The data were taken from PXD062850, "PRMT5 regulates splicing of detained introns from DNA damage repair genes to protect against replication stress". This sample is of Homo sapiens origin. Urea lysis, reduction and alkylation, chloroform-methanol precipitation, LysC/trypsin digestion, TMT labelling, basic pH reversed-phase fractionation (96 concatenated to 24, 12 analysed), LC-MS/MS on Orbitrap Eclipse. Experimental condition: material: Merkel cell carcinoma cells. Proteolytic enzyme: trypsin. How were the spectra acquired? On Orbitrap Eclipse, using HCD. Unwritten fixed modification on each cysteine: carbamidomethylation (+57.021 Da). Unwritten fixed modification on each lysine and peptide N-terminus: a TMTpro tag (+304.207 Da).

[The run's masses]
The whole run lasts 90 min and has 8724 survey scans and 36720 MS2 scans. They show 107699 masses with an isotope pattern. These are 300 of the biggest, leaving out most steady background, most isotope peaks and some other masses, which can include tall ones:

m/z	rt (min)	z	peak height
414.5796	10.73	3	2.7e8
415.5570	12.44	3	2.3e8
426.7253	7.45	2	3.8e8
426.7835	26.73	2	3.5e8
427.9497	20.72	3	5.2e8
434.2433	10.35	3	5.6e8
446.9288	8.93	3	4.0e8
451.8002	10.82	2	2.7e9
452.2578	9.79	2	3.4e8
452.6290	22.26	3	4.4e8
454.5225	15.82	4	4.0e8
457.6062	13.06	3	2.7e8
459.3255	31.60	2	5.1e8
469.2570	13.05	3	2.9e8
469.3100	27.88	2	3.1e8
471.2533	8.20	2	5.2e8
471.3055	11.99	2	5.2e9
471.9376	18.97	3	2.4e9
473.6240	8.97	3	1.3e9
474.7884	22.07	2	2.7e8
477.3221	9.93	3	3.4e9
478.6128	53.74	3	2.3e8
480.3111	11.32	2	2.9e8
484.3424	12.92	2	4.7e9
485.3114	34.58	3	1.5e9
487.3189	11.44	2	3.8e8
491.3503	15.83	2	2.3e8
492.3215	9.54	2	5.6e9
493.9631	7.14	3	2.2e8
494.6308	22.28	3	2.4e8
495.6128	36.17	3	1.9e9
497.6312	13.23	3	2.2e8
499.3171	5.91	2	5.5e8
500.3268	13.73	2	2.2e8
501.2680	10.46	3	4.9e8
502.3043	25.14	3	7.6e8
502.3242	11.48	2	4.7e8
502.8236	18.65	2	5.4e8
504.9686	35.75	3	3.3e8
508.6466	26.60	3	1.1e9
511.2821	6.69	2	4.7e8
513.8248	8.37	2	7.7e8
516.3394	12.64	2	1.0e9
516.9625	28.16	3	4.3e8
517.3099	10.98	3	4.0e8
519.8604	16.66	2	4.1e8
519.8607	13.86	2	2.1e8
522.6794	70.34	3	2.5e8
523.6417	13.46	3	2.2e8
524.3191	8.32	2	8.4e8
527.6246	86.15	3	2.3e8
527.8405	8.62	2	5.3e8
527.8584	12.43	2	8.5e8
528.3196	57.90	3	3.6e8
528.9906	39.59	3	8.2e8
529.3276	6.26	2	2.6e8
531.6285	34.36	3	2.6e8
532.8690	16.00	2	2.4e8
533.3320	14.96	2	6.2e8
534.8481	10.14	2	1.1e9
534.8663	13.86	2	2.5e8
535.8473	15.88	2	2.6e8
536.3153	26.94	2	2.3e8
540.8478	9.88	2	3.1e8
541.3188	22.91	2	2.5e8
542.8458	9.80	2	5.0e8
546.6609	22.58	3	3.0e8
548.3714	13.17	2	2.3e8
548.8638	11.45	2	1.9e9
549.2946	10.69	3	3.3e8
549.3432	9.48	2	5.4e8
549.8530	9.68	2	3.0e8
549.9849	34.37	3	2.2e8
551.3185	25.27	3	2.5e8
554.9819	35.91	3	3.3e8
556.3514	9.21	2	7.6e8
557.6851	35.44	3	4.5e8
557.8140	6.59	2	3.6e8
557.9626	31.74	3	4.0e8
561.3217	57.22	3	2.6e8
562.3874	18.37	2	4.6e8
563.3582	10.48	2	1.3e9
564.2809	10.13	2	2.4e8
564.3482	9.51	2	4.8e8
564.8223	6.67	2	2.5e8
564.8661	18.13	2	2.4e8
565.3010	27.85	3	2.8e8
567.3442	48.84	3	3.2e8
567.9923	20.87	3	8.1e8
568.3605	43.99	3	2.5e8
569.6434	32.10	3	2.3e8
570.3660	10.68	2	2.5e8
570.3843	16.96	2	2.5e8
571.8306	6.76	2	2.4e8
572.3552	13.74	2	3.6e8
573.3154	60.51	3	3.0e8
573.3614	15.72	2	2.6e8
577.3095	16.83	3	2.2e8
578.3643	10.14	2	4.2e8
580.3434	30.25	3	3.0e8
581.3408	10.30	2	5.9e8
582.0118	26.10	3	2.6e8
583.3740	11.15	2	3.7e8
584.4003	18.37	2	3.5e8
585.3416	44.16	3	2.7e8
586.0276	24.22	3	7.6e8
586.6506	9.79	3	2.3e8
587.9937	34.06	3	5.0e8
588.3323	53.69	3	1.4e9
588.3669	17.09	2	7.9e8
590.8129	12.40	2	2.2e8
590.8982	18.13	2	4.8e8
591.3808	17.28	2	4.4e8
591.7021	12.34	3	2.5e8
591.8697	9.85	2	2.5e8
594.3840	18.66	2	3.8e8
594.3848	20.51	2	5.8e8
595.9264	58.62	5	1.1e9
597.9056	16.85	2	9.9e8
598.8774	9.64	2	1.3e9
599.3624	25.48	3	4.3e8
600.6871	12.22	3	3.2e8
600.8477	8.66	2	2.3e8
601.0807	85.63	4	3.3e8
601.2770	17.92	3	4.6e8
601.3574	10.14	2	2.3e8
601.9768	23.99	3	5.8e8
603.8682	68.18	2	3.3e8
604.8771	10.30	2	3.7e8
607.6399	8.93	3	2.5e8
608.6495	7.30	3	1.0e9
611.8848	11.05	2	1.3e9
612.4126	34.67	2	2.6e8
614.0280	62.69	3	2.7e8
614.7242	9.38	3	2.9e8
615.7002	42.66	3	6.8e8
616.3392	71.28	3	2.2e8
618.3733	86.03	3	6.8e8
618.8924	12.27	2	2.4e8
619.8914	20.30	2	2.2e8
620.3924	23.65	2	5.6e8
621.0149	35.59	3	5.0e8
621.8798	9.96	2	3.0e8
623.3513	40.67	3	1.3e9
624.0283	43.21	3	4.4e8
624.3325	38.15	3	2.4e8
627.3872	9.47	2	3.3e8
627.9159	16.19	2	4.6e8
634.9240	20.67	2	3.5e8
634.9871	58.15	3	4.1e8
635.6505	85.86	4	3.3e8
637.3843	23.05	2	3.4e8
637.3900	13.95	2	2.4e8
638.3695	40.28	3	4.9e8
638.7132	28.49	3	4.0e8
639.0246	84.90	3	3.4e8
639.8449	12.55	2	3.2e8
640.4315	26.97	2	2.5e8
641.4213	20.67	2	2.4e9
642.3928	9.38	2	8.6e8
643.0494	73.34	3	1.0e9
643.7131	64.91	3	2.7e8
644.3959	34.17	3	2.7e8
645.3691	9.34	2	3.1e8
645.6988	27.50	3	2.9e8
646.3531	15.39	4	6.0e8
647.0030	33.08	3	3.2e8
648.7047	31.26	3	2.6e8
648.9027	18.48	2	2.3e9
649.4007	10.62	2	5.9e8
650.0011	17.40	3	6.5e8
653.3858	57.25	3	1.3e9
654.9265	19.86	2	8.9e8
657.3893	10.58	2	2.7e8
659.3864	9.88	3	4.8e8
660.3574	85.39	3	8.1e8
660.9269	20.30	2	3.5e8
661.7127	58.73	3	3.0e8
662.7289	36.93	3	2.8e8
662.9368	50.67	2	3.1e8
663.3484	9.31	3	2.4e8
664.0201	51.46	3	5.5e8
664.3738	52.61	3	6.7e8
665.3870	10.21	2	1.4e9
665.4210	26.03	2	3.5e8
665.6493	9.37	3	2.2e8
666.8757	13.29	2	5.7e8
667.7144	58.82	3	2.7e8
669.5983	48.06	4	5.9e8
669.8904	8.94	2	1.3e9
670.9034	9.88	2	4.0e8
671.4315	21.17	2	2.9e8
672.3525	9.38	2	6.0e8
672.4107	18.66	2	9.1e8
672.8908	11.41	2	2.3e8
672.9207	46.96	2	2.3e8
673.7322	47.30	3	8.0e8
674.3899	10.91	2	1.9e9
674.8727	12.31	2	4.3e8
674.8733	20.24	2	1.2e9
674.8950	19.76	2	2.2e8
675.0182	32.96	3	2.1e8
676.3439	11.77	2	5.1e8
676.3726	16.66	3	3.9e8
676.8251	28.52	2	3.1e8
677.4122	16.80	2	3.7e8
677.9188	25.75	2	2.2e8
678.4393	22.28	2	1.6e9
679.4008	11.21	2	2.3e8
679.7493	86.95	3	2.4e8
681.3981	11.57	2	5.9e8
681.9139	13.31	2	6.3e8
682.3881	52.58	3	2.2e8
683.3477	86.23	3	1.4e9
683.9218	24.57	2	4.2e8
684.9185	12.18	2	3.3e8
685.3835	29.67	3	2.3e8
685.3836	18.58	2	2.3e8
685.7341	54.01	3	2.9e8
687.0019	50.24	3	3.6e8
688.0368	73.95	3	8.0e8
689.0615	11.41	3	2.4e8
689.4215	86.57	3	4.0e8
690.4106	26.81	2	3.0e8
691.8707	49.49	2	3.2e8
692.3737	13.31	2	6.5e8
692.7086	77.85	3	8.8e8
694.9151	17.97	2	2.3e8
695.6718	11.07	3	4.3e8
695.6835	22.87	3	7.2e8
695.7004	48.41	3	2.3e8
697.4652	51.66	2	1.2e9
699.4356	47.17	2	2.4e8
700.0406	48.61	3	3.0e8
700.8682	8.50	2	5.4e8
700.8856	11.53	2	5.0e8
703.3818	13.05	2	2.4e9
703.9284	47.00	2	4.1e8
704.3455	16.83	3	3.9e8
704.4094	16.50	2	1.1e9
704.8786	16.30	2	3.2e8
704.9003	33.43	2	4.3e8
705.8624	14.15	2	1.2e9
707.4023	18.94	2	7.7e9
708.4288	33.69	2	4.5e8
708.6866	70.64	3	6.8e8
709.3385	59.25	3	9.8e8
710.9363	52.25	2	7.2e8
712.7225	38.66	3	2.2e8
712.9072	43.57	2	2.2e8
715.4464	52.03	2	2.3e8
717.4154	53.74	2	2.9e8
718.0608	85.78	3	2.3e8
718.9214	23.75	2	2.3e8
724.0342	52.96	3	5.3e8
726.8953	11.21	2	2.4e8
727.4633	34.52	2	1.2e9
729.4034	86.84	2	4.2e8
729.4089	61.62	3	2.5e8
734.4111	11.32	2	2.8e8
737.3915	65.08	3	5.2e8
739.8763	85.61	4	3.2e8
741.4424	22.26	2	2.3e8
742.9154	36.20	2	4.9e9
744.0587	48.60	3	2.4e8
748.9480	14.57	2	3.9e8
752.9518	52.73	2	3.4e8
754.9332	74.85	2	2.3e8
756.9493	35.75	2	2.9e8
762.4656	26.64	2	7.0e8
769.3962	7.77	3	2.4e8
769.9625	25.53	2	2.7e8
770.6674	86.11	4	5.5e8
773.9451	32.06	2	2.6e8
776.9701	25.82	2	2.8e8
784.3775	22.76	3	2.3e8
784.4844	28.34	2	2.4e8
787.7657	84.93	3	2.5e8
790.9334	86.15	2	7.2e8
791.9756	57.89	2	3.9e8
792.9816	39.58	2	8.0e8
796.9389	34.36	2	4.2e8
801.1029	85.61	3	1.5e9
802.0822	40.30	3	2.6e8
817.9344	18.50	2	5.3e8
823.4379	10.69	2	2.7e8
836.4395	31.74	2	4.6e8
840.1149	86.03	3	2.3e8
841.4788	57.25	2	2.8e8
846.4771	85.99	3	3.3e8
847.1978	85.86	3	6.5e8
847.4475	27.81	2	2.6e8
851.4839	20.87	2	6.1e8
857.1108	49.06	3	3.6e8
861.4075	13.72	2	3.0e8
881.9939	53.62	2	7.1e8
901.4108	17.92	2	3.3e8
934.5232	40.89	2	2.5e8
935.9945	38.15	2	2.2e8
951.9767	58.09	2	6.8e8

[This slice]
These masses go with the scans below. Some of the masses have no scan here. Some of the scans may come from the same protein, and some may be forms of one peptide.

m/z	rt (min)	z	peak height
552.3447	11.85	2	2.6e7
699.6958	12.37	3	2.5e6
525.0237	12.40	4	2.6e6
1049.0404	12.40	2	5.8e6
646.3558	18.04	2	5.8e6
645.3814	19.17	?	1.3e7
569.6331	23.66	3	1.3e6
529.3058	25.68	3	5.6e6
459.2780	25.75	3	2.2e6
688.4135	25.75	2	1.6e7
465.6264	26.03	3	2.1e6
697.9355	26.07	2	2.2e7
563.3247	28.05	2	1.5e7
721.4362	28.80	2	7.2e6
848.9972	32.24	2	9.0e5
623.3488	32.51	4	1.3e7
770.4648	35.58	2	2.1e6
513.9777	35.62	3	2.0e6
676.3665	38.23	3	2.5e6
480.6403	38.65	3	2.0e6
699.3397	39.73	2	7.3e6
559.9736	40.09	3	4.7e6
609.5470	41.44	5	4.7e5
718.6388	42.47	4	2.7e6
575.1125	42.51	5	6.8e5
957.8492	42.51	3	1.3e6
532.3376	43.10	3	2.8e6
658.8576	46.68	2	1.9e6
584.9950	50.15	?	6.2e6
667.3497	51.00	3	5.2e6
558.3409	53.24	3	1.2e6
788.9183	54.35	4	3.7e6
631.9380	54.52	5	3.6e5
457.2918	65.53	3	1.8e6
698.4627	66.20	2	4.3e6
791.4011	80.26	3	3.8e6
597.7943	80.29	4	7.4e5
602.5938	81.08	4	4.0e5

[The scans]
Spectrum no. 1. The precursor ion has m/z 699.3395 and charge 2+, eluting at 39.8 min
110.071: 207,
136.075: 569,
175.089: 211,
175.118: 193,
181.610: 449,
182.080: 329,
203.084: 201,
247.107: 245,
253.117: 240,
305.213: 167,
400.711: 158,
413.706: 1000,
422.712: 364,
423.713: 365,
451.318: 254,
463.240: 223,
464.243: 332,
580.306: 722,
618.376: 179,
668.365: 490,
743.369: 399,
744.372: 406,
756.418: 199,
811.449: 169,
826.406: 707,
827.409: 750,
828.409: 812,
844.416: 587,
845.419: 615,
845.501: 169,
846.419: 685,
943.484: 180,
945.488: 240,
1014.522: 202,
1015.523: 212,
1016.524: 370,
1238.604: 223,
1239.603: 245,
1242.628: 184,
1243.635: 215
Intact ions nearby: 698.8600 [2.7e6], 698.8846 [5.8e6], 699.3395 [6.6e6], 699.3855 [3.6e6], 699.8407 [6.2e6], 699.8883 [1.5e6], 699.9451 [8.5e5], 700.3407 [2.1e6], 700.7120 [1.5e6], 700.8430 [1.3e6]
Peptide call: SGMYTVAMAY
Match confidence: confident
Competing matches: none
Assignments: 136.075 -> imm. Y | 182.080 -> y1 | 253.117 -> y2 | 305.213 -> tag ion | 580.306 -> b3 | 743.369 -> b4 | 826.406 -> b5-18 | 827.409 -> b5-18+i | 844.416 -> b5 | 845.419 -> b5+i | 943.484 -> b6 | 1014.522 -> b7 | 1015.523 -> b7+i

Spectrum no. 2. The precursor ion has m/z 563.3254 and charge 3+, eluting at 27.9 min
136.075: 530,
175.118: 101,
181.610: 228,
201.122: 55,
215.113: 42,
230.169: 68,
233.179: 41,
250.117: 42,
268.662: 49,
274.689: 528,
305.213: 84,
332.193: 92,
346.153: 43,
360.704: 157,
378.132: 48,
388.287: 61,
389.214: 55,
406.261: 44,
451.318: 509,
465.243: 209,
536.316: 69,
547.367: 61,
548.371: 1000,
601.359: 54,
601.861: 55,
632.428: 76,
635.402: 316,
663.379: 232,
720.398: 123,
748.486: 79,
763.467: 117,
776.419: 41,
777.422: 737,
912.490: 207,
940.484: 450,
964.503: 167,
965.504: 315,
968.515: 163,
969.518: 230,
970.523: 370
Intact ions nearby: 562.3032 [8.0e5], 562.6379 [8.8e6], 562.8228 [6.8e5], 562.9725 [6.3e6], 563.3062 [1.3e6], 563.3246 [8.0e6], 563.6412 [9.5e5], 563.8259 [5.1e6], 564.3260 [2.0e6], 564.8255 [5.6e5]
Peptide call: CVVGGYLSPK
Match confidence: confident
Competing matches: none
Assignments: 136.075 -> imm. Y | 201.122 -> int LS | 274.689 -> y2(2+) | 305.213 -> tag ion | 451.318 -> y1 | 465.243 -> b1 | 536.316 -> a2 | 548.371 -> y2 | 635.402 -> y3 | 663.379 -> b3 | 720.398 -> b4 | 748.486 -> y4 | 777.422 -> b5 | 912.490 -> a6 | 940.484 -> b6

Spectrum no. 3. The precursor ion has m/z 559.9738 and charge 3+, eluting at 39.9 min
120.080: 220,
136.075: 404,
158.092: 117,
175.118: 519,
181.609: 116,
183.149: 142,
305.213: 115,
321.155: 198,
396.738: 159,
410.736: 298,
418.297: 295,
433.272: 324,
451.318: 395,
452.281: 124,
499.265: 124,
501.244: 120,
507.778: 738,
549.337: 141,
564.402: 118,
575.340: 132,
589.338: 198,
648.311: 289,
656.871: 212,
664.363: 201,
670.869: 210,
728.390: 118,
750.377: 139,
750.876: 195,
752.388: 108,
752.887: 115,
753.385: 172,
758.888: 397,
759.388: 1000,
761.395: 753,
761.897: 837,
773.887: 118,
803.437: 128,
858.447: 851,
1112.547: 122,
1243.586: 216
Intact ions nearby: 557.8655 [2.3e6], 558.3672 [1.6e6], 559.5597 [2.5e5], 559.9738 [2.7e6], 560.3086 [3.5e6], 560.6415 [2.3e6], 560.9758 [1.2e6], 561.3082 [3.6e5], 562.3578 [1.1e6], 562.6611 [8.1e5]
Peptide call: LMDRPIFYYR
Match confidence: confident
Competing matches: none
Assignments: 120.080 -> imm. F | 136.075 -> imm. Y | 158.092 -> y1-17 | 175.118 -> y1 | 305.213 -> tag ion | 321.155 -> y2-17 | 410.736 -> b4(2+) | 418.297 -> b1 | 499.265 -> y7-17(2+) | 501.244 -> y3 | 507.778 -> y7(2+) | 549.337 -> b2 | 589.338 -> b7(2+) | 648.311 -> y4 | 664.363 -> b3 | 670.869 -> b8(2+) | 761.395 -> y5 | 803.437 -> b4-17 | 858.447 -> y6 | 1112.547 -> y8-17 | 1243.586 -> y9-17

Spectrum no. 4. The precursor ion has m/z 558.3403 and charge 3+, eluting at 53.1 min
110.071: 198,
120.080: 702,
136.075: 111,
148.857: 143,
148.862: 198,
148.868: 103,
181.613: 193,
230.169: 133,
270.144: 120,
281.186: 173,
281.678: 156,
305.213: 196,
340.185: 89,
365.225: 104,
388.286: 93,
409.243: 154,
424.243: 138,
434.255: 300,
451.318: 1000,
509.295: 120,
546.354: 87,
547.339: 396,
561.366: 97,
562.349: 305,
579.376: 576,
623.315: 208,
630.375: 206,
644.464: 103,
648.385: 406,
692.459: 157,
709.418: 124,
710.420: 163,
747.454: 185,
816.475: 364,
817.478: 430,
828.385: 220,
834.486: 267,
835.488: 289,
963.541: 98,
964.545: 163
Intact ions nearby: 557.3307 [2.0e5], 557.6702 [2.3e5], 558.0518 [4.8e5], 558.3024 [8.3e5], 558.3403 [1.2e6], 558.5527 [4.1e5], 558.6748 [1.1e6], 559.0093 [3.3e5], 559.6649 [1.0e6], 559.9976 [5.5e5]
Peptide call: EITVSFLQK
Match confidence: confident
Competing matches: none
Assignments: 120.080 -> imm. F | 281.678 -> y2-17(2+) | 305.213 -> tag ion | 434.255 -> b1 | 451.318 -> y1 | 547.339 -> b2 | 561.366 -> y2-18 | 562.349 -> y2-17 | 579.376 -> y2 | 630.375 -> b3-18 | 648.385 -> b3 | 692.459 -> y3 | 747.454 -> b4 | 816.475 -> b5-18 | 834.486 -> b5 | 963.541 -> b6-18

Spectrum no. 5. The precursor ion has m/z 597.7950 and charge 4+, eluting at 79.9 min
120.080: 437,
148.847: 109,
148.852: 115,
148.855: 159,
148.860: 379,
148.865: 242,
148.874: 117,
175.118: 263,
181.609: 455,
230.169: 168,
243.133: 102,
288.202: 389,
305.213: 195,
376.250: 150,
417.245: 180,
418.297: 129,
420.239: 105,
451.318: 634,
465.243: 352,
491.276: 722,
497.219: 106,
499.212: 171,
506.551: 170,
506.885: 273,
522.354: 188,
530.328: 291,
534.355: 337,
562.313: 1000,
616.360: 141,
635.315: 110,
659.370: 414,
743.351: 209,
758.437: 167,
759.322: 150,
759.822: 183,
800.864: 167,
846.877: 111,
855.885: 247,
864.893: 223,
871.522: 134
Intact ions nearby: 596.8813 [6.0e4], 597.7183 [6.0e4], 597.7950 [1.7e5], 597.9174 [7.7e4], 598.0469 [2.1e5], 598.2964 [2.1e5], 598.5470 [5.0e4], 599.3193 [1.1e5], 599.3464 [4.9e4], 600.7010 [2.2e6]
Peptide call: ADAVQDSEMVELVELEIR with a calcium ion in place of two protons (+37.947 Da); the site is not settled
Match confidence: probable
Competing matches: none
Assignments: 175.118 -> y1 | 288.202 -> y2 | 305.213 -> tag ion | 376.250 -> b1 | 417.245 -> y3 | 491.276 -> b2 | 530.328 -> y4 | 562.313 -> b3 | 659.370 -> y5 | 758.437 -> y6 | 855.885 -> y14-17(2+) | 871.522 -> y7

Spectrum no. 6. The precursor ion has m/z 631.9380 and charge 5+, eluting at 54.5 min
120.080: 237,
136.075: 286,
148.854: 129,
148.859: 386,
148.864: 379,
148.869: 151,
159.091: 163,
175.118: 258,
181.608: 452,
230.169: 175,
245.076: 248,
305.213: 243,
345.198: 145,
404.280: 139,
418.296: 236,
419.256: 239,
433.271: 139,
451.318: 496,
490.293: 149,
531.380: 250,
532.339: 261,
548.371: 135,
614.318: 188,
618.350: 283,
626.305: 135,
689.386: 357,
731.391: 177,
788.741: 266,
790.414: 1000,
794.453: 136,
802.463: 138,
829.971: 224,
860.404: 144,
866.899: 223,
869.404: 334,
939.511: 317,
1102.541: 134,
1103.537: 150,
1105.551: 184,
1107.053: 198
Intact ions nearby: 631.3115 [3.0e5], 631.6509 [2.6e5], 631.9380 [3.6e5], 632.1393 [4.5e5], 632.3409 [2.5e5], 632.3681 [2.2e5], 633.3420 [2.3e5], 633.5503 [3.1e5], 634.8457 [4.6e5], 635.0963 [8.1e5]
Peptide call: NAQAIEDMVGYAQETQHEKILR via the M+3 peak
Match confidence: likely
Competing matches: NAQAIEDMVGYAQETQ(+0.98)HEKILR via the M+2 peak (unlikely); NAQAIEDMVGYAQ(+0.98)ETQHEKILR via the M+2 peak (unlikely)
Assignments, assuming the first: 136.075 -> imm. Y | 175.118 -> y1 | 305.213 -> tag ion | 419.256 -> b1 | 490.293 -> b2 | 618.350 -> b3 | 689.386 -> b4 | 802.463 -> b5

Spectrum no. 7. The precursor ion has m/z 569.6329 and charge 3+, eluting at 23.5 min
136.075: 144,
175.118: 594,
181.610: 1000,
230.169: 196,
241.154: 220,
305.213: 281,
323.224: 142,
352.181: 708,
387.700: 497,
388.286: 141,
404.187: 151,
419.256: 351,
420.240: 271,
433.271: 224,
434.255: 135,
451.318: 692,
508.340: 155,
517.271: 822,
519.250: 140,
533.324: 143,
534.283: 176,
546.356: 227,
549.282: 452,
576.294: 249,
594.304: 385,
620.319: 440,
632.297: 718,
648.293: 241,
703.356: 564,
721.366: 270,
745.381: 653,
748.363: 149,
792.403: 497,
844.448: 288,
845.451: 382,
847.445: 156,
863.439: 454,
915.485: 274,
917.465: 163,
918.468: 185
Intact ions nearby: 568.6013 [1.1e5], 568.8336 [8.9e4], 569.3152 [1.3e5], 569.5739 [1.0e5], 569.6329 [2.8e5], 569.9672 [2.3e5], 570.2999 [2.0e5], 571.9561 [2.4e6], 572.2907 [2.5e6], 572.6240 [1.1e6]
Peptide call: DSSPVGLVEEAGSR
Match confidence: confident
Competing matches: none
Assignments: 175.118 -> y1 | 305.213 -> tag ion | 420.240 -> b1 | 519.250 -> y5 | 576.294 -> b3-18 | 594.304 -> b3 | 648.293 -> y6 | 847.445 -> b6 | 917.465 -> y9 | 918.468 -> y9+i
Looks chimeric with: DEATAAVIDLNDR (3+), giving 404.187 -> y3 | 517.271 -> y4 | 549.282 -> b2 | 620.319 -> b3 | 632.297 -> y5 | 721.366 -> b4 | 745.381 -> y6 | 792.403 -> b5 | 844.448 -> y7 | 863.439 -> b6 | 915.485 -> y8

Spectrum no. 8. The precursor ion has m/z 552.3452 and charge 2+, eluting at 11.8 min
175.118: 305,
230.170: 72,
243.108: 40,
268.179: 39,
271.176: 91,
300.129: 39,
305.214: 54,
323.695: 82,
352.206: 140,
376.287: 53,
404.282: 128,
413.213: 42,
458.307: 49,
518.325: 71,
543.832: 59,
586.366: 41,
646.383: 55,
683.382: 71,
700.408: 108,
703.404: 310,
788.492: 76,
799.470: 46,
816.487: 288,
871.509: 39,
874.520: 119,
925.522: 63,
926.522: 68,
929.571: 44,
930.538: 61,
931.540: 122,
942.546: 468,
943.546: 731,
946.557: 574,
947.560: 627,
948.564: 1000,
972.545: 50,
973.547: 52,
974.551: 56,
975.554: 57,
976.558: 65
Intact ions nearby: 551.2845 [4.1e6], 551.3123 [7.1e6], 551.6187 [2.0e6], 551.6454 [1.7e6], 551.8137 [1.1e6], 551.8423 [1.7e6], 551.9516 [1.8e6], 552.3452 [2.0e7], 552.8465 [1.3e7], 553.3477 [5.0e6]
Peptide call: VNQGLIR
Match confidence: confident
Competing matches: none
Assignments: 175.118 -> y1 | 271.176 -> y2-17 | 300.129 -> int NQG | 305.214 -> tag ion | 376.287 -> a1 | 404.282 -> b1 | 413.213 -> int NQGL | 458.307 -> y4 | 518.325 -> b2 | 543.832 -> prec-17(2+) | 586.366 -> y5 | 646.383 -> b3 | 683.382 -> y6-17 | 700.408 -> y6 | 703.404 -> b4 | 788.492 -> a5 | 816.487 -> b5 | 929.571 -> b6

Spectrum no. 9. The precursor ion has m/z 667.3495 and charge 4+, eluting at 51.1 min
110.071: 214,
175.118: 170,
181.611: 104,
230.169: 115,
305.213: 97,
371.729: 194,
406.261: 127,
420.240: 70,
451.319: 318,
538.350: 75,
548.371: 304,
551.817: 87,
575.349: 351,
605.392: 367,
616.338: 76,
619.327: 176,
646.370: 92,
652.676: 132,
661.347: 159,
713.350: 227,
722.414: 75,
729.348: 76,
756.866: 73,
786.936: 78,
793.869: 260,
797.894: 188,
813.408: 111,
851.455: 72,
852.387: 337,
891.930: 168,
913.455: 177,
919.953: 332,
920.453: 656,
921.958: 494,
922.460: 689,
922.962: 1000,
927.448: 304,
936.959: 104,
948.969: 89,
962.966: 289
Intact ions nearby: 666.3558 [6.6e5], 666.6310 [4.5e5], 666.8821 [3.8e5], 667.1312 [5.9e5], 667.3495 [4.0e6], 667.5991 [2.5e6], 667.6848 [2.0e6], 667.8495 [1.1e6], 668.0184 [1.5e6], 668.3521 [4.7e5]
Peptide call: unassigned

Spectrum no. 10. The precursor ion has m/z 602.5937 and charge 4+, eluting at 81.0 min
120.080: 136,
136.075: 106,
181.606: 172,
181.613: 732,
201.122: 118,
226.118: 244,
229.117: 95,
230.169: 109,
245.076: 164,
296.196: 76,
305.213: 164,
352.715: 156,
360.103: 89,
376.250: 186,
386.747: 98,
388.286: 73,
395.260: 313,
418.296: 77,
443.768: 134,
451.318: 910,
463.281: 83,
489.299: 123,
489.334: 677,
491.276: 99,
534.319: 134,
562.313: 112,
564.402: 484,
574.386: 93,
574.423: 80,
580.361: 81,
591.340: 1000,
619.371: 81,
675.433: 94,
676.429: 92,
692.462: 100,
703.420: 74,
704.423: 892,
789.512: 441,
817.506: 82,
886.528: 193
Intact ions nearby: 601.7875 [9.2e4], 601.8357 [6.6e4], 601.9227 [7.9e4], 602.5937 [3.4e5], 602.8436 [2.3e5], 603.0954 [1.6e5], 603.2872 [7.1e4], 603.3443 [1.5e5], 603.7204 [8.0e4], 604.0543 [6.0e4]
Peptide call: SAAGIISLLDEDEPQLK
Match confidence: confident
Competing matches: none
Assignments: 201.122 -> int IS | 226.118 -> int PQ | 229.117 -> int LD | 245.076 -> int DE | 305.213 -> tag ion | 360.103 -> int DED | 386.747 -> y4-17(2+) | 395.260 -> y4(2+) | 451.318 -> y1 | 463.281 -> b2 | 534.319 -> b3 | 564.402 -> y2 | 591.340 -> b4 | 675.433 -> y3-17 | 676.429 -> a5 | 692.462 -> y3 | 704.423 -> b5 | 789.512 -> y4 | 817.506 -> b6 | 886.528 -> b7-18

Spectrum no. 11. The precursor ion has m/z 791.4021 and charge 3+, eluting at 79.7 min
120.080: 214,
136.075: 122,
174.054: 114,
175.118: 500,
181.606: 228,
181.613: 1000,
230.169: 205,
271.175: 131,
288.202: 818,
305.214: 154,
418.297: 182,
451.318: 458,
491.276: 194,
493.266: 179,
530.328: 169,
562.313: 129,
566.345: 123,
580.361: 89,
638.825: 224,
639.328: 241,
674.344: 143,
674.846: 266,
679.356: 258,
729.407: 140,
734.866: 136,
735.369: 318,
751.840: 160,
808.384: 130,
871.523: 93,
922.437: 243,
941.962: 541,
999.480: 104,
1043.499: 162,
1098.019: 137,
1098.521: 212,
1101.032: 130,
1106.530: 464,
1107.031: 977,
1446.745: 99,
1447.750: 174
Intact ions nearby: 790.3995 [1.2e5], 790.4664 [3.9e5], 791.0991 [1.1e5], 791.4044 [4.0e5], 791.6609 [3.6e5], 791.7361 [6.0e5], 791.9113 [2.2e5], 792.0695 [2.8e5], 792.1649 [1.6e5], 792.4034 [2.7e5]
Peptide call: ADAVQDSEMVELVELEIR plus a sodium ion in place of a proton (+21.982 Da), site not determined
Match confidence: possible
Competing matches: none
Assignments: 175.118 -> y1 | 271.175 -> y2-17 | 288.202 -> y2 | 305.214 -> tag ion | 491.276 -> b2 | 530.328 -> y4 | 562.313 -> b3 | 734.866 -> y12(2+) | 871.523 -> y7

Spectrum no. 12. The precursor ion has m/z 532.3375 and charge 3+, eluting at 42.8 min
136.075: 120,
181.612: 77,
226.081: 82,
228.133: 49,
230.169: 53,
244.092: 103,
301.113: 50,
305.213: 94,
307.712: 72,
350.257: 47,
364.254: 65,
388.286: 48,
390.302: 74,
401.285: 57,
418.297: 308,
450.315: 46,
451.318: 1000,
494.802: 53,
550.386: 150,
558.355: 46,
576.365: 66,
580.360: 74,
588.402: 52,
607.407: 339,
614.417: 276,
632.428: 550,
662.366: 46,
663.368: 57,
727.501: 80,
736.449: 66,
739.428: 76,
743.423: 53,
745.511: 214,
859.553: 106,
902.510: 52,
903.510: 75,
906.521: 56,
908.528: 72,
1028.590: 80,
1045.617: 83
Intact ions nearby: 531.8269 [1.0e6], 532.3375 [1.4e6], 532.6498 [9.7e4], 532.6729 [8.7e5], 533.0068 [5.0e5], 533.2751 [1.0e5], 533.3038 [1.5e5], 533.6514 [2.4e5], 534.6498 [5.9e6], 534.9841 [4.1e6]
Peptide call: ILTLNEGVK
Match confidence: confident
Competing matches: none
Assignments: 226.081 -> int NE-18 | 228.133 -> int LN | 244.092 -> int NE | 301.113 -> int NEG | 305.213 -> tag ion | 390.302 -> a1 | 418.297 -> b1 | 451.318 -> y1 | 550.386 -> y2 | 607.407 -> y3 | 614.417 -> b3-18 | 632.428 -> b3 | 727.501 -> b4-18 | 736.449 -> y4 | 745.511 -> b4 | 859.553 -> b5 | 1028.590 -> b7-17 | 1045.617 -> b7

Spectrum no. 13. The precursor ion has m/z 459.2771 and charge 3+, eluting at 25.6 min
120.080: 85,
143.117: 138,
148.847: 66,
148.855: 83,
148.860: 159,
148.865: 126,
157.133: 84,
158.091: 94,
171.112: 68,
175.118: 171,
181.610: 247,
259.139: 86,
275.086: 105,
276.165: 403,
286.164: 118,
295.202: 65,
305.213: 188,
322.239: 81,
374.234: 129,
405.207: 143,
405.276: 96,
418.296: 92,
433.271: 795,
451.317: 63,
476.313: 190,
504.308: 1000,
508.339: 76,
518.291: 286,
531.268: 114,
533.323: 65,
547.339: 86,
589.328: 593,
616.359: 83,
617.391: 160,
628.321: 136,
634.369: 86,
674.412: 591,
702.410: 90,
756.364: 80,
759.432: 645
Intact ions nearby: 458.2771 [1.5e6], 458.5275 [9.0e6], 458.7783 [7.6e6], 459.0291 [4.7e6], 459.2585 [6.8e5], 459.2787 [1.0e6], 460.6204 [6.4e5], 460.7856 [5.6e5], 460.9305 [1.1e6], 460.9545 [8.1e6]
Peptide call: QAIGIALETR
Match confidence: confident
Competing matches: none
Assignments: 143.117 -> int IG-28 | 158.091 -> y1-17 | 171.112 -> int IG | 175.118 -> y1 | 259.139 -> y2-17 | 276.165 -> y2 | 286.164 -> y5-18(2+) | 305.213 -> tag ion | 405.207 -> y3 | 405.276 -> a1 | 433.271 -> b1 | 476.313 -> a2 | 504.308 -> b2 | 518.291 -> y4 | 589.328 -> y5 | 617.391 -> b3 | 674.412 -> b4 | 702.410 -> y6 | 759.432 -> y7

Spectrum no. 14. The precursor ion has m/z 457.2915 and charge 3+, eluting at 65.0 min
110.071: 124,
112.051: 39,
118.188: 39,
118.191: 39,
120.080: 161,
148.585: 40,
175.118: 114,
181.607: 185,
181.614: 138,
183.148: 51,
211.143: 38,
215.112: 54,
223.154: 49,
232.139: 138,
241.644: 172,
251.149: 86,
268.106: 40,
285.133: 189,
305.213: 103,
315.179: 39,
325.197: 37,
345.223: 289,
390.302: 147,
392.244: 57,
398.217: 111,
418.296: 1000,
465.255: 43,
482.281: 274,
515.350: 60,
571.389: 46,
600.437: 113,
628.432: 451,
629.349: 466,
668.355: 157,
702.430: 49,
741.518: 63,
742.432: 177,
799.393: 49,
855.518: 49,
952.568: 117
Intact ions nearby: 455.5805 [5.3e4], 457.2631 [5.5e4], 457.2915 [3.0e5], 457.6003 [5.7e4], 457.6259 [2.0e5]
Peptide call: LPLIFHLGR
Match confidence: confident
Competing matches: none
Assignments: 110.071 -> imm. H | 120.080 -> imm. F | 175.118 -> y1 | 183.148 -> int PL-28 | 211.143 -> int PL | 215.112 -> y2-17 | 223.154 -> int HL-28 | 232.139 -> y2 | 241.644 -> y4(2+) | 251.149 -> int HL | 285.133 -> int FH | 305.213 -> tag ion | 315.179 -> y5(2+) | 345.223 -> y3 | 390.302 -> a1 | 398.217 -> int IFH | 418.296 -> b1 | 465.255 -> y4-17 | 482.281 -> y4 | 515.350 -> b2 | 600.437 -> a3 | 628.432 -> b3 | 629.349 -> y5 | 741.518 -> b4 | 742.432 -> y6 | 855.518 -> y7 | 952.568 -> y8

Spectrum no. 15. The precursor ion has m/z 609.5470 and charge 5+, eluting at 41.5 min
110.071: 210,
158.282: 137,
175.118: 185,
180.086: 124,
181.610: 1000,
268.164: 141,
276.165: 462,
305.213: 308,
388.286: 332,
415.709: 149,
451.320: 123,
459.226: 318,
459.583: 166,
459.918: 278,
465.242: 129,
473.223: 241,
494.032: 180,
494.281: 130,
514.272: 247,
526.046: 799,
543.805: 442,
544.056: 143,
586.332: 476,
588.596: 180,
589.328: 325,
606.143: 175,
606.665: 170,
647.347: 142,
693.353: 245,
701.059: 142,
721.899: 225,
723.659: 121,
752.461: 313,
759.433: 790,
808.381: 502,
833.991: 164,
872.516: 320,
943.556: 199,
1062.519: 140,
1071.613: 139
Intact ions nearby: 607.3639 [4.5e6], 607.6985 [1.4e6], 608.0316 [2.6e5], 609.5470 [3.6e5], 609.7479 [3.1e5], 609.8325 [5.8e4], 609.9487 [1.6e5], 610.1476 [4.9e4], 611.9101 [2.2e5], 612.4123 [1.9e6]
Compared with scan 13, this peptide measures about 1667.89 Da heavier. Shared peaks include scan 13's y1, y2, y5 and y7.
Peptide call: CLDDHKYKQAIGIALETR
Match confidence: confident
Competing matches: none
Assignments: 110.071 -> imm. H | 175.118 -> y1 | 276.165 -> y2 | 305.213 -> tag ion | 459.918 -> b6(3+) | 465.242 -> b1 | 473.223 -> b5(2+) | 514.272 -> b7(3+) | 589.328 -> y5 | 606.143 -> prec-17(5+) | 693.353 -> b3 | 701.059 -> b9(3+) | 752.461 -> y11(2+) | 759.433 -> y7 | 808.381 -> b4 | 833.991 -> y12(2+) | 872.516 -> y8 | 943.556 -> y9 | 1071.613 -> y10

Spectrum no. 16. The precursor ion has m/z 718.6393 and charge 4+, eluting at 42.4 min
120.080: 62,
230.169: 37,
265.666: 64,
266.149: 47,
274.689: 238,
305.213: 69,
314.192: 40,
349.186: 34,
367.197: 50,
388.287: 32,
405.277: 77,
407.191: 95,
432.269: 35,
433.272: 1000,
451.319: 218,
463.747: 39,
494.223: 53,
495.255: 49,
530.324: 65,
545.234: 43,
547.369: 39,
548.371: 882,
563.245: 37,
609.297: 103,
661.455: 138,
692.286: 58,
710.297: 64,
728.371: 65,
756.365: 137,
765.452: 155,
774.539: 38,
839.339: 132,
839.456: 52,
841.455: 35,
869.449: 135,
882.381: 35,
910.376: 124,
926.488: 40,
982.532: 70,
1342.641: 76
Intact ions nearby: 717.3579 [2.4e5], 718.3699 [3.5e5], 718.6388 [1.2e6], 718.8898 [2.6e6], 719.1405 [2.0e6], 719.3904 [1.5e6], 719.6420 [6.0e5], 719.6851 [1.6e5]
Peptide call: QPPPDSSEEAPPATQNFIIPK
Match confidence: probable
Competing matches: none
Assignments: 120.080 -> imm. F | 266.149 -> int APP | 274.689 -> y2(2+) | 305.213 -> tag ion | 367.197 -> int PPAT | 405.277 -> a1 | 407.191 -> int PPPD | 433.272 -> b1 | 451.319 -> y1 | 494.223 -> int PPPDS | 495.255 -> int PPATQ | 530.324 -> b2 | 548.371 -> y2 | 609.297 -> int PPATQN | 661.455 -> y3 | 765.452 -> y11(2+) | 774.539 -> y4 | 839.456 -> b5 | 926.488 -> b6 | 1342.641 -> b10

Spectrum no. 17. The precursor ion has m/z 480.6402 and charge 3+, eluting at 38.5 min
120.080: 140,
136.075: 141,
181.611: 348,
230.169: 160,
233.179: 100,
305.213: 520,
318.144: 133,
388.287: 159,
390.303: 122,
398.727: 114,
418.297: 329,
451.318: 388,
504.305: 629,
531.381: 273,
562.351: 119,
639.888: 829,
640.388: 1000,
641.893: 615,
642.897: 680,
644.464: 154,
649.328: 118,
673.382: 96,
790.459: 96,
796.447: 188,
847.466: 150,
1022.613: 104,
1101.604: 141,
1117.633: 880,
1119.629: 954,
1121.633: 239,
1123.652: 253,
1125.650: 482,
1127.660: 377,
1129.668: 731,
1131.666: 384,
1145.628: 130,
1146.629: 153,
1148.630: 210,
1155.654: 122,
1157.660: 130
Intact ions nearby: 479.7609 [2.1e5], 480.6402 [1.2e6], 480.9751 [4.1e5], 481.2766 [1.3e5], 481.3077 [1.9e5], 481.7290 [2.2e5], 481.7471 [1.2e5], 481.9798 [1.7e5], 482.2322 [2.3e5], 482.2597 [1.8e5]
Peptide call: IILPPEK, carrying a sodium ion in place of a proton (+21.982 Da) at an undetermined site
Match confidence: possible
Competing matches: none
Assignments: 305.213 -> tag ion | 390.303 -> a1 | 398.727 -> y4(2+) | 418.297 -> b1 | 451.318 -> y1 | 531.381 -> b2 | 644.464 -> b3 | 796.447 -> y4 | 1022.613 -> y6

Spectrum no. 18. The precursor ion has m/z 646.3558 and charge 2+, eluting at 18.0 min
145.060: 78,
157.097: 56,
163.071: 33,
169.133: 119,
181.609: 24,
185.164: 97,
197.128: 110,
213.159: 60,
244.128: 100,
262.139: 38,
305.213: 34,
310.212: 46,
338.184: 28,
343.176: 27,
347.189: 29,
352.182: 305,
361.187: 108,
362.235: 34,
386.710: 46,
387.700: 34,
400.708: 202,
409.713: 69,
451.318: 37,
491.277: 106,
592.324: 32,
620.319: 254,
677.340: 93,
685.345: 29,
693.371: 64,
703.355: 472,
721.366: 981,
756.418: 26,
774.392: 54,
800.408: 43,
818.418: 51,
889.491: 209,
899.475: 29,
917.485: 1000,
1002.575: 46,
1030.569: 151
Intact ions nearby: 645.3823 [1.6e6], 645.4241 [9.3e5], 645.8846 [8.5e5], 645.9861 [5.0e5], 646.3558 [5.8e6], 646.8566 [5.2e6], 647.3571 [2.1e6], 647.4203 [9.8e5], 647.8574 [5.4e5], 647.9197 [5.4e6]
Peptide call: GEETPVIVGS
Match confidence: confident
Competing matches: none
Assignments: 145.060 -> y2-18 | 157.097 -> int VG | 163.071 -> y2 | 169.133 -> int PV-28 | 185.164 -> int VI-28 | 197.128 -> int PV | 213.159 -> int VI | 244.128 -> y3-18 | 262.139 -> y3 | 305.213 -> tag ion | 310.212 -> int PVI | 362.235 -> b1 | 491.277 -> b2 | 592.324 -> a3 | 620.319 -> b3 | 693.371 -> a4 | 703.355 -> b4-18 | 721.366 -> b4 | 800.408 -> b5-18 | 818.418 -> b5 | 889.491 -> a6 | 899.475 -> b6-18 | 917.485 -> b6 | 1002.575 -> a7 | 1030.569 -> b7

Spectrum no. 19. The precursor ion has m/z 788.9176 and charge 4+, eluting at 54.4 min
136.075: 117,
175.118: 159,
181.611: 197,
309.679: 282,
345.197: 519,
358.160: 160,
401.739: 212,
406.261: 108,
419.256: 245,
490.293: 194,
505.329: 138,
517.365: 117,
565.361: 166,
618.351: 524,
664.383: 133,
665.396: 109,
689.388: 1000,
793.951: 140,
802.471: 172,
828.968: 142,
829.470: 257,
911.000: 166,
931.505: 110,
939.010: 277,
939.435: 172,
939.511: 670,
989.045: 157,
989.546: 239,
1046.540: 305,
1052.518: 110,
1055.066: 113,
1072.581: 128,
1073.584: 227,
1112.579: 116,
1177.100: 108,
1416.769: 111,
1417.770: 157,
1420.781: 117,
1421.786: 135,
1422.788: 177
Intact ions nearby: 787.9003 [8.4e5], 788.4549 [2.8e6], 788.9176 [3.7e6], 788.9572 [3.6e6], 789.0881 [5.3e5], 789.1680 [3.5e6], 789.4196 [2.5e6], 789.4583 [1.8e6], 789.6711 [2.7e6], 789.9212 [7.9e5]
Peptide call: NAQAIEDMVGYAQETQHEKILR
Match confidence: probable
Competing matches: none
Assignments: 136.075 -> imm. Y | 175.118 -> y1 | 358.160 -> int IED | 419.256 -> b1 | 490.293 -> b2 | 618.351 -> b3 | 689.388 -> b4 | 802.471 -> b5 | 828.968 -> y11(2+) | 829.470 -> y11(2+)+i | 931.505 -> b6 | 939.010 -> y13(2+) | 1046.540 -> b7

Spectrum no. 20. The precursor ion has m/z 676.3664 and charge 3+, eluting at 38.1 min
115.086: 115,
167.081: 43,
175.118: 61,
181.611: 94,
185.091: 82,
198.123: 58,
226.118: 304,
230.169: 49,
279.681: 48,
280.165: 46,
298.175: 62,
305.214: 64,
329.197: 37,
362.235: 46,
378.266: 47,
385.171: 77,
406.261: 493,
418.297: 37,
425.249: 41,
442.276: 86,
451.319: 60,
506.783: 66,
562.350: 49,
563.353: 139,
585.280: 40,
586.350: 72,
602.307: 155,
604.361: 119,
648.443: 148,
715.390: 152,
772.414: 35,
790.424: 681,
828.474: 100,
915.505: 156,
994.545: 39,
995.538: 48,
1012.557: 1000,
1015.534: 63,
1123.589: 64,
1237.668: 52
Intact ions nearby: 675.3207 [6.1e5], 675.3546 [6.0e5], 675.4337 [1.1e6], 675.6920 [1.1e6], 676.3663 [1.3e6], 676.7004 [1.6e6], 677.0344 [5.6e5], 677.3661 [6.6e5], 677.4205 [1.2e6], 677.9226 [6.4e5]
Peptide call: TPTADPQPSLLCGPLR
Match confidence: confident
Competing matches: none
Assignments: 167.081 -> int PS-18 | 175.118 -> y1 | 185.091 -> int PS | 198.123 -> int PQ-28 | 226.118 -> int PQ | 280.165 -> int PSL-18 | 298.175 -> int PSL | 305.214 -> tag ion | 378.266 -> a1 | 385.171 -> int PTAD | 406.261 -> b1 | 425.249 -> y4-17 | 442.276 -> y4 | 506.783 -> y9(2+) | 585.280 -> y5-17 | 586.350 -> b3-18 | 602.307 -> y5 | 604.361 -> b3 | 715.390 -> y6 | 772.414 -> b5-18 | 790.424 -> b5 | 828.474 -> y7 | 915.505 -> y8 | 994.545 -> y9-18 | 995.538 -> y9-17 | 1012.557 -> y9 | 1015.534 -> b7 | 1123.589 -> y10-17 | 1237.668 -> y11

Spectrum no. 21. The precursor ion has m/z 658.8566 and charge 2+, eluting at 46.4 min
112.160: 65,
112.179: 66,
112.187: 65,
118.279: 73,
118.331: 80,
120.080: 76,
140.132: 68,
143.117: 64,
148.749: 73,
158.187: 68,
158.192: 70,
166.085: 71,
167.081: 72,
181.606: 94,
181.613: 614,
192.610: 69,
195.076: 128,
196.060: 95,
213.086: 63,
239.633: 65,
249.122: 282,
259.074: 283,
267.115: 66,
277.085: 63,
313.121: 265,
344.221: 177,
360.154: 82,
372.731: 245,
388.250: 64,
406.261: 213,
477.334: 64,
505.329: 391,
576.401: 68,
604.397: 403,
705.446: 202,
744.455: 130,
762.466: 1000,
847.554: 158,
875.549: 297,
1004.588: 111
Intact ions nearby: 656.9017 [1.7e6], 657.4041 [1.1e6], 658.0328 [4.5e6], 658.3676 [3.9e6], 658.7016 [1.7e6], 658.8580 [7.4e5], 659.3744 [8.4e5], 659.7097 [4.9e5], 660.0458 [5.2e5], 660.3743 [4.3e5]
Peptide call: TVVTGIEM(+15.99)F
Match confidence: confident
Competing matches: none
Assignments: 120.080 -> imm. F | 166.085 -> y1 | 249.122 -> y2-64 | 259.074 -> int EM(+15.99)-18 | 277.085 -> int EM(+15.99) | 313.121 -> y2 | 406.261 -> b1 | 477.334 -> a2 | 505.329 -> b2 | 576.401 -> a3 | 604.397 -> b3 | 705.446 -> b4 | 744.455 -> b5-18 | 762.466 -> b5 | 847.554 -> a6 | 875.549 -> b6 | 1004.588 -> b7

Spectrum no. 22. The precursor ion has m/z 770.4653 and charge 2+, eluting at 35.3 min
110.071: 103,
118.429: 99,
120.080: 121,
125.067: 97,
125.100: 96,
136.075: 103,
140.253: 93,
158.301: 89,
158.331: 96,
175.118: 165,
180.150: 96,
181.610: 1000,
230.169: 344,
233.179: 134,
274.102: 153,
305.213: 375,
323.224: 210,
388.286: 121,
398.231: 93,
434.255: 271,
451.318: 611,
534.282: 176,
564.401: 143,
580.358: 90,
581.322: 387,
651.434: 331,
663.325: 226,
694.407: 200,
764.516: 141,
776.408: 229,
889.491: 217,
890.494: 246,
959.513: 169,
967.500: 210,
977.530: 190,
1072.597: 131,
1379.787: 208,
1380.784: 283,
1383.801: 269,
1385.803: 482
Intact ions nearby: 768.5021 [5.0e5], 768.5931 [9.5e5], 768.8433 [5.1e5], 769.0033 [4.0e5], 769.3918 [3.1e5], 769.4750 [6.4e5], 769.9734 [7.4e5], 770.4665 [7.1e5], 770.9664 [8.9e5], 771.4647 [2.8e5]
Peptide call: NDEILSLK
Match confidence: confident
Competing matches: none
Assignments: 305.213 -> tag ion | 451.318 -> y1 | 534.282 -> b2 | 564.401 -> y2 | 651.434 -> y3 | 663.325 -> b3 | 764.516 -> y4 | 776.408 -> b4 | 889.491 -> b5 | 890.494 -> b5+i

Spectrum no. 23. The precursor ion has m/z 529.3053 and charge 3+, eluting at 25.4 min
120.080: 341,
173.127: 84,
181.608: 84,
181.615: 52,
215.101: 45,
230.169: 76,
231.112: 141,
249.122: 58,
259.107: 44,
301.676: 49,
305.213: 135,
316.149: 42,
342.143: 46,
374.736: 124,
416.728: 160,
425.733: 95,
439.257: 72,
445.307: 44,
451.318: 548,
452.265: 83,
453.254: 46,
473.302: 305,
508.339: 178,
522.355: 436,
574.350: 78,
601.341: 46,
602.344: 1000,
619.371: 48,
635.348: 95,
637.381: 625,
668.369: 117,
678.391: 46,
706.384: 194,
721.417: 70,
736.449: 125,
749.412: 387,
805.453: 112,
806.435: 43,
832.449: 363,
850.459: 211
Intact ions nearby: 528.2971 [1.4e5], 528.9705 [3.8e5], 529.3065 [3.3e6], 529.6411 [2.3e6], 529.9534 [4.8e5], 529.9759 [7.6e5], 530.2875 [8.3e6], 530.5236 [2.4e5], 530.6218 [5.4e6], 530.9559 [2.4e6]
Peptide call: LCGAVICGK
Match confidence: probable
Competing matches: none
Assignments: 305.213 -> tag ion | 451.318 -> y1 | 508.339 -> y2 | 635.348 -> b3 | 668.369 -> y3 | 678.391 -> a4 | 706.384 -> b4 | 805.453 -> b5
Looks chimeric with: PAEFTVDAK (3+), giving 473.302 -> b2 | 522.355 -> y2 | 602.344 -> b3 | 637.381 -> y3 | 736.449 -> y4 | 749.412 -> b4 | 850.459 -> b5

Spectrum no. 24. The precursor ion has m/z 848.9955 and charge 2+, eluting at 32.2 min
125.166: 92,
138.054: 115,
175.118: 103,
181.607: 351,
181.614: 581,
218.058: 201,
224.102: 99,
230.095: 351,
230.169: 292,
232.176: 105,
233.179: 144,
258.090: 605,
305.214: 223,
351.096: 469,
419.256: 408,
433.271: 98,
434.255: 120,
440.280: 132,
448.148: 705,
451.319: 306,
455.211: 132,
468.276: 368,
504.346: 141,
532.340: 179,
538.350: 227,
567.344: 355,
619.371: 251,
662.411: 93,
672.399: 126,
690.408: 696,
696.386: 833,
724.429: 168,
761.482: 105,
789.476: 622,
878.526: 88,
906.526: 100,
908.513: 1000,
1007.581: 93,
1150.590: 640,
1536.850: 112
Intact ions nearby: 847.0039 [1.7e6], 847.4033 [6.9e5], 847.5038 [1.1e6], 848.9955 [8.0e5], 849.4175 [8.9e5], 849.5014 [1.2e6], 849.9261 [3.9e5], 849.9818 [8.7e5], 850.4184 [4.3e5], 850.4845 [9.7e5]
Peptide call: NISAVPSWSK
Match confidence: confident
Competing matches: none
Assignments: 305.214 -> tag ion | 419.256 -> b1 | 451.319 -> y1 | 504.346 -> a2 | 532.340 -> b2 | 538.350 -> y2 | 619.371 -> b3 | 662.411 -> a4 | 672.399 -> b4-18 | 690.408 -> b4 | 724.429 -> y3 | 761.482 -> a5 | 789.476 -> b5 | 908.513 -> y5 | 1007.581 -> y6

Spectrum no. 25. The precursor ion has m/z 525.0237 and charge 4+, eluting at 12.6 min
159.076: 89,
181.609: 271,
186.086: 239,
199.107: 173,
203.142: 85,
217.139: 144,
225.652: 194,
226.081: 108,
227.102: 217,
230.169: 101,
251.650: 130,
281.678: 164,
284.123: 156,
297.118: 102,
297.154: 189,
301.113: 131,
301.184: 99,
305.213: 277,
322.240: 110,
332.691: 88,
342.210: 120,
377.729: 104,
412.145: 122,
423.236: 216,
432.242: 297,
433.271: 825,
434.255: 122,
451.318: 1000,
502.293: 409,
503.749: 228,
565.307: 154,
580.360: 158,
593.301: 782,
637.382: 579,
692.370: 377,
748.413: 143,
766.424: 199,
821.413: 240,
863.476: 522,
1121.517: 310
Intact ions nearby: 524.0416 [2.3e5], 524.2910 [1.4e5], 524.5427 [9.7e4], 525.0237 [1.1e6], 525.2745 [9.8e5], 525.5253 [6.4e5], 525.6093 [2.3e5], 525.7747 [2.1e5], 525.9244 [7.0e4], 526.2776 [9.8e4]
Peptide call: QCVENADLPEGEK
Match confidence: confident
Competing matches: none
Assignments: 186.086 -> int NA | 199.107 -> int PE-28 | 227.102 -> int PE | 281.678 -> y2-18(2+) | 284.123 -> int PEG | 301.113 -> int NAD | 305.213 -> tag ion | 423.236 -> y5-18(2+) | 432.242 -> y5(2+) | 433.271 -> b1 | 451.318 -> y1 | 565.307 -> a2 | 580.360 -> y2 | 593.301 -> b2 | 637.382 -> y3 | 692.370 -> b3 | 748.413 -> y4-18 | 766.424 -> y4 | 821.413 -> b4 | 863.476 -> y5 | 1121.517 -> b7

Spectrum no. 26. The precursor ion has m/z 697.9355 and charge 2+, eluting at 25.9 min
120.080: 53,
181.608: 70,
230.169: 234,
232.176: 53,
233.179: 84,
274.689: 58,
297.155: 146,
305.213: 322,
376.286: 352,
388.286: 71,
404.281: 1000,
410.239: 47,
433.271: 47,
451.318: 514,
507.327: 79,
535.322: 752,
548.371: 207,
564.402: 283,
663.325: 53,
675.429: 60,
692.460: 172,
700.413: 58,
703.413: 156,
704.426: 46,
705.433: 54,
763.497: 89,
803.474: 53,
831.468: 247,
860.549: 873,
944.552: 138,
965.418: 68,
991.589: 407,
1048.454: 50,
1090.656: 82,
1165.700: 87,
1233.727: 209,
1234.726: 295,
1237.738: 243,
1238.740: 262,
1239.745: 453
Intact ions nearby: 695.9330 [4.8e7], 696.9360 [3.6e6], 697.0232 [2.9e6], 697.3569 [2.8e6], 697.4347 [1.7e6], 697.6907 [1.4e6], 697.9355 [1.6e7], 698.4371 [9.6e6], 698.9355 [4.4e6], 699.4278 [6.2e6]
Peptide call: VMPAQLK
Match confidence: confident
Competing matches: none
Assignments: 297.155 -> int PAQ | 305.213 -> tag ion | 376.286 -> a1 | 404.281 -> b1 | 410.239 -> int PAQL | 451.318 -> y1 | 507.327 -> a2 | 535.322 -> b2 | 564.402 -> y2 | 675.429 -> y3-17 | 692.460 -> y3 | 703.413 -> b4 | 763.497 -> y4 | 803.474 -> a5 | 831.468 -> b5 | 860.549 -> y5 | 944.552 -> b6 | 991.589 -> y6

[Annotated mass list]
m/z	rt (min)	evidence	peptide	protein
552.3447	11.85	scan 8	VNQGLIR	PTPA
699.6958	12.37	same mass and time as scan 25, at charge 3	QCVENADLPEGEK	PSMD1
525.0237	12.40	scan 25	QCVENADLPEGEK	PSMD1
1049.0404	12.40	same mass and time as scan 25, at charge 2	QCVENADLPEGEK	PSMD1
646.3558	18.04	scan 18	GEETPVIVGS	TUFM
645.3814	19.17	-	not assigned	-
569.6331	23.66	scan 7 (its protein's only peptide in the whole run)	DSSPVGLVEEAGSR	PHETA2 (rests on one peptide)
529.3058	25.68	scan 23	LCGAVICGK	FGD3
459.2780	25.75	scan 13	QAIGIALETR	PSMD1
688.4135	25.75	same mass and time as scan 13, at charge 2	QAIGIALETR	PSMD1
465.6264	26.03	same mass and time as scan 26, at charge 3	VMPAQLK	PSMD1
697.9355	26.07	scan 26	VMPAQLK	PSMD1
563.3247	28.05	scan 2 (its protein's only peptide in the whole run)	CVVGGYLSPK	MIEF1 (rests on one peptide)
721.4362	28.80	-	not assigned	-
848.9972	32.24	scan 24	NISAVPSWSK	PTPA
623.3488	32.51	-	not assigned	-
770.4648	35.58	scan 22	NDEILSLK	HMMR
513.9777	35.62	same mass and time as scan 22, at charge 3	NDEILSLK	HMMR
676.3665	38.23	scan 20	TPTADPQPSLLCGPLR	FGD3
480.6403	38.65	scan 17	IILPPEK and a sodium ion in place of a proton (+21.982 Da), position not fixed by the fragments (only a guess)	TUFM, if the peptide is right
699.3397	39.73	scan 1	SGMYTVAMAY	PSMD1
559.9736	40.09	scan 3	LMDRPIFYYR	GALNS
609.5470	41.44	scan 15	CLDDHKYKQAIGIALETR	PSMD1
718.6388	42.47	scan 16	QPPPDSSEEAPPATQNFIIPK	PTPA
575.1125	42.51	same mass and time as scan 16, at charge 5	QPPPDSSEEAPPATQNFIIPK	PTPA
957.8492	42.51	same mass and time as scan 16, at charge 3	QPPPDSSEEAPPATQNFIIPK	PTPA
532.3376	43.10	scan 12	ILTLNEGVK	PTPA
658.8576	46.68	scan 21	TVVTGIEM(+15.99)F	TUFM
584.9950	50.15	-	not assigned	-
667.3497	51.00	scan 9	not assigned	-
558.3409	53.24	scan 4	EITVSFLQK	HMMR
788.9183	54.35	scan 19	NAQAIEDMVGYAQETQHEKILR	PSMD1
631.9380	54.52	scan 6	NAQAIEDMVGYAQETQHEKILR via the M+3 peak (uncertain)	PSMD1
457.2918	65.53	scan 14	LPLIFHLGR	GALNS
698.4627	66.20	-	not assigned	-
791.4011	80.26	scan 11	ADAVQDSEMVELVELEIR + a sodium ion in place of a proton (+21.982 Da) (site open) (only a guess)	TUFM, if the peptide is right
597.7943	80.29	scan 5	ADAVQDSEMVELVELEIR + a calcium ion in place of two protons (+37.947 Da) (site open)	TUFM
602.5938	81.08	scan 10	SAAGIISLLDEDEPQLK	PSMD1

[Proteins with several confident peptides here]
- Scans 1, 6, 10, 13, 15, 19, 25 and 26: 7 peptides of 26S proteasome non-ATPase regulatory subunit 1 (PSMD1, Q99460). These scans cover residues 4-20, 111-123, 141-158, 525-546, 581-590 and 884-890 of its 953 residues.
- Scans 3 and 14: 2 peptides of N-acetylgalactosamine-6-sulfatase (GALNS, P34059). These scans cover residues 377-386 and 438-446 of its 522 residues.
- Scans 4 and 22: 2 peptides of Hyaluronan mediated motility receptor (HMMR, O75330). These scans cover residues 265-272 and 528-536 of its 724 residues.
- Scans 5, 18 and 21: 3 peptides of Elongation factor Tu, mitochondrial (TUFM, P49411). These scans cover residues 186-203, 213-222 and 304-312 of its 455 residues. Scans 11 and 17 may belong here too.
- Scans 8, 12, 16 and 24: 4 peptides of Serine/threonine-protein phosphatase 2A activator (PTPA, Q15257). These scans cover residues 7-27, 52-60 and 312-328 of its 358 residues.
- Scans 20 and 23: 2 peptides of FYVE, RhoGEF and PH domain-containing protein 3 (FGD3, Q5JSP0). These scans cover residues 557-565 and 597-612 of its 725 residues.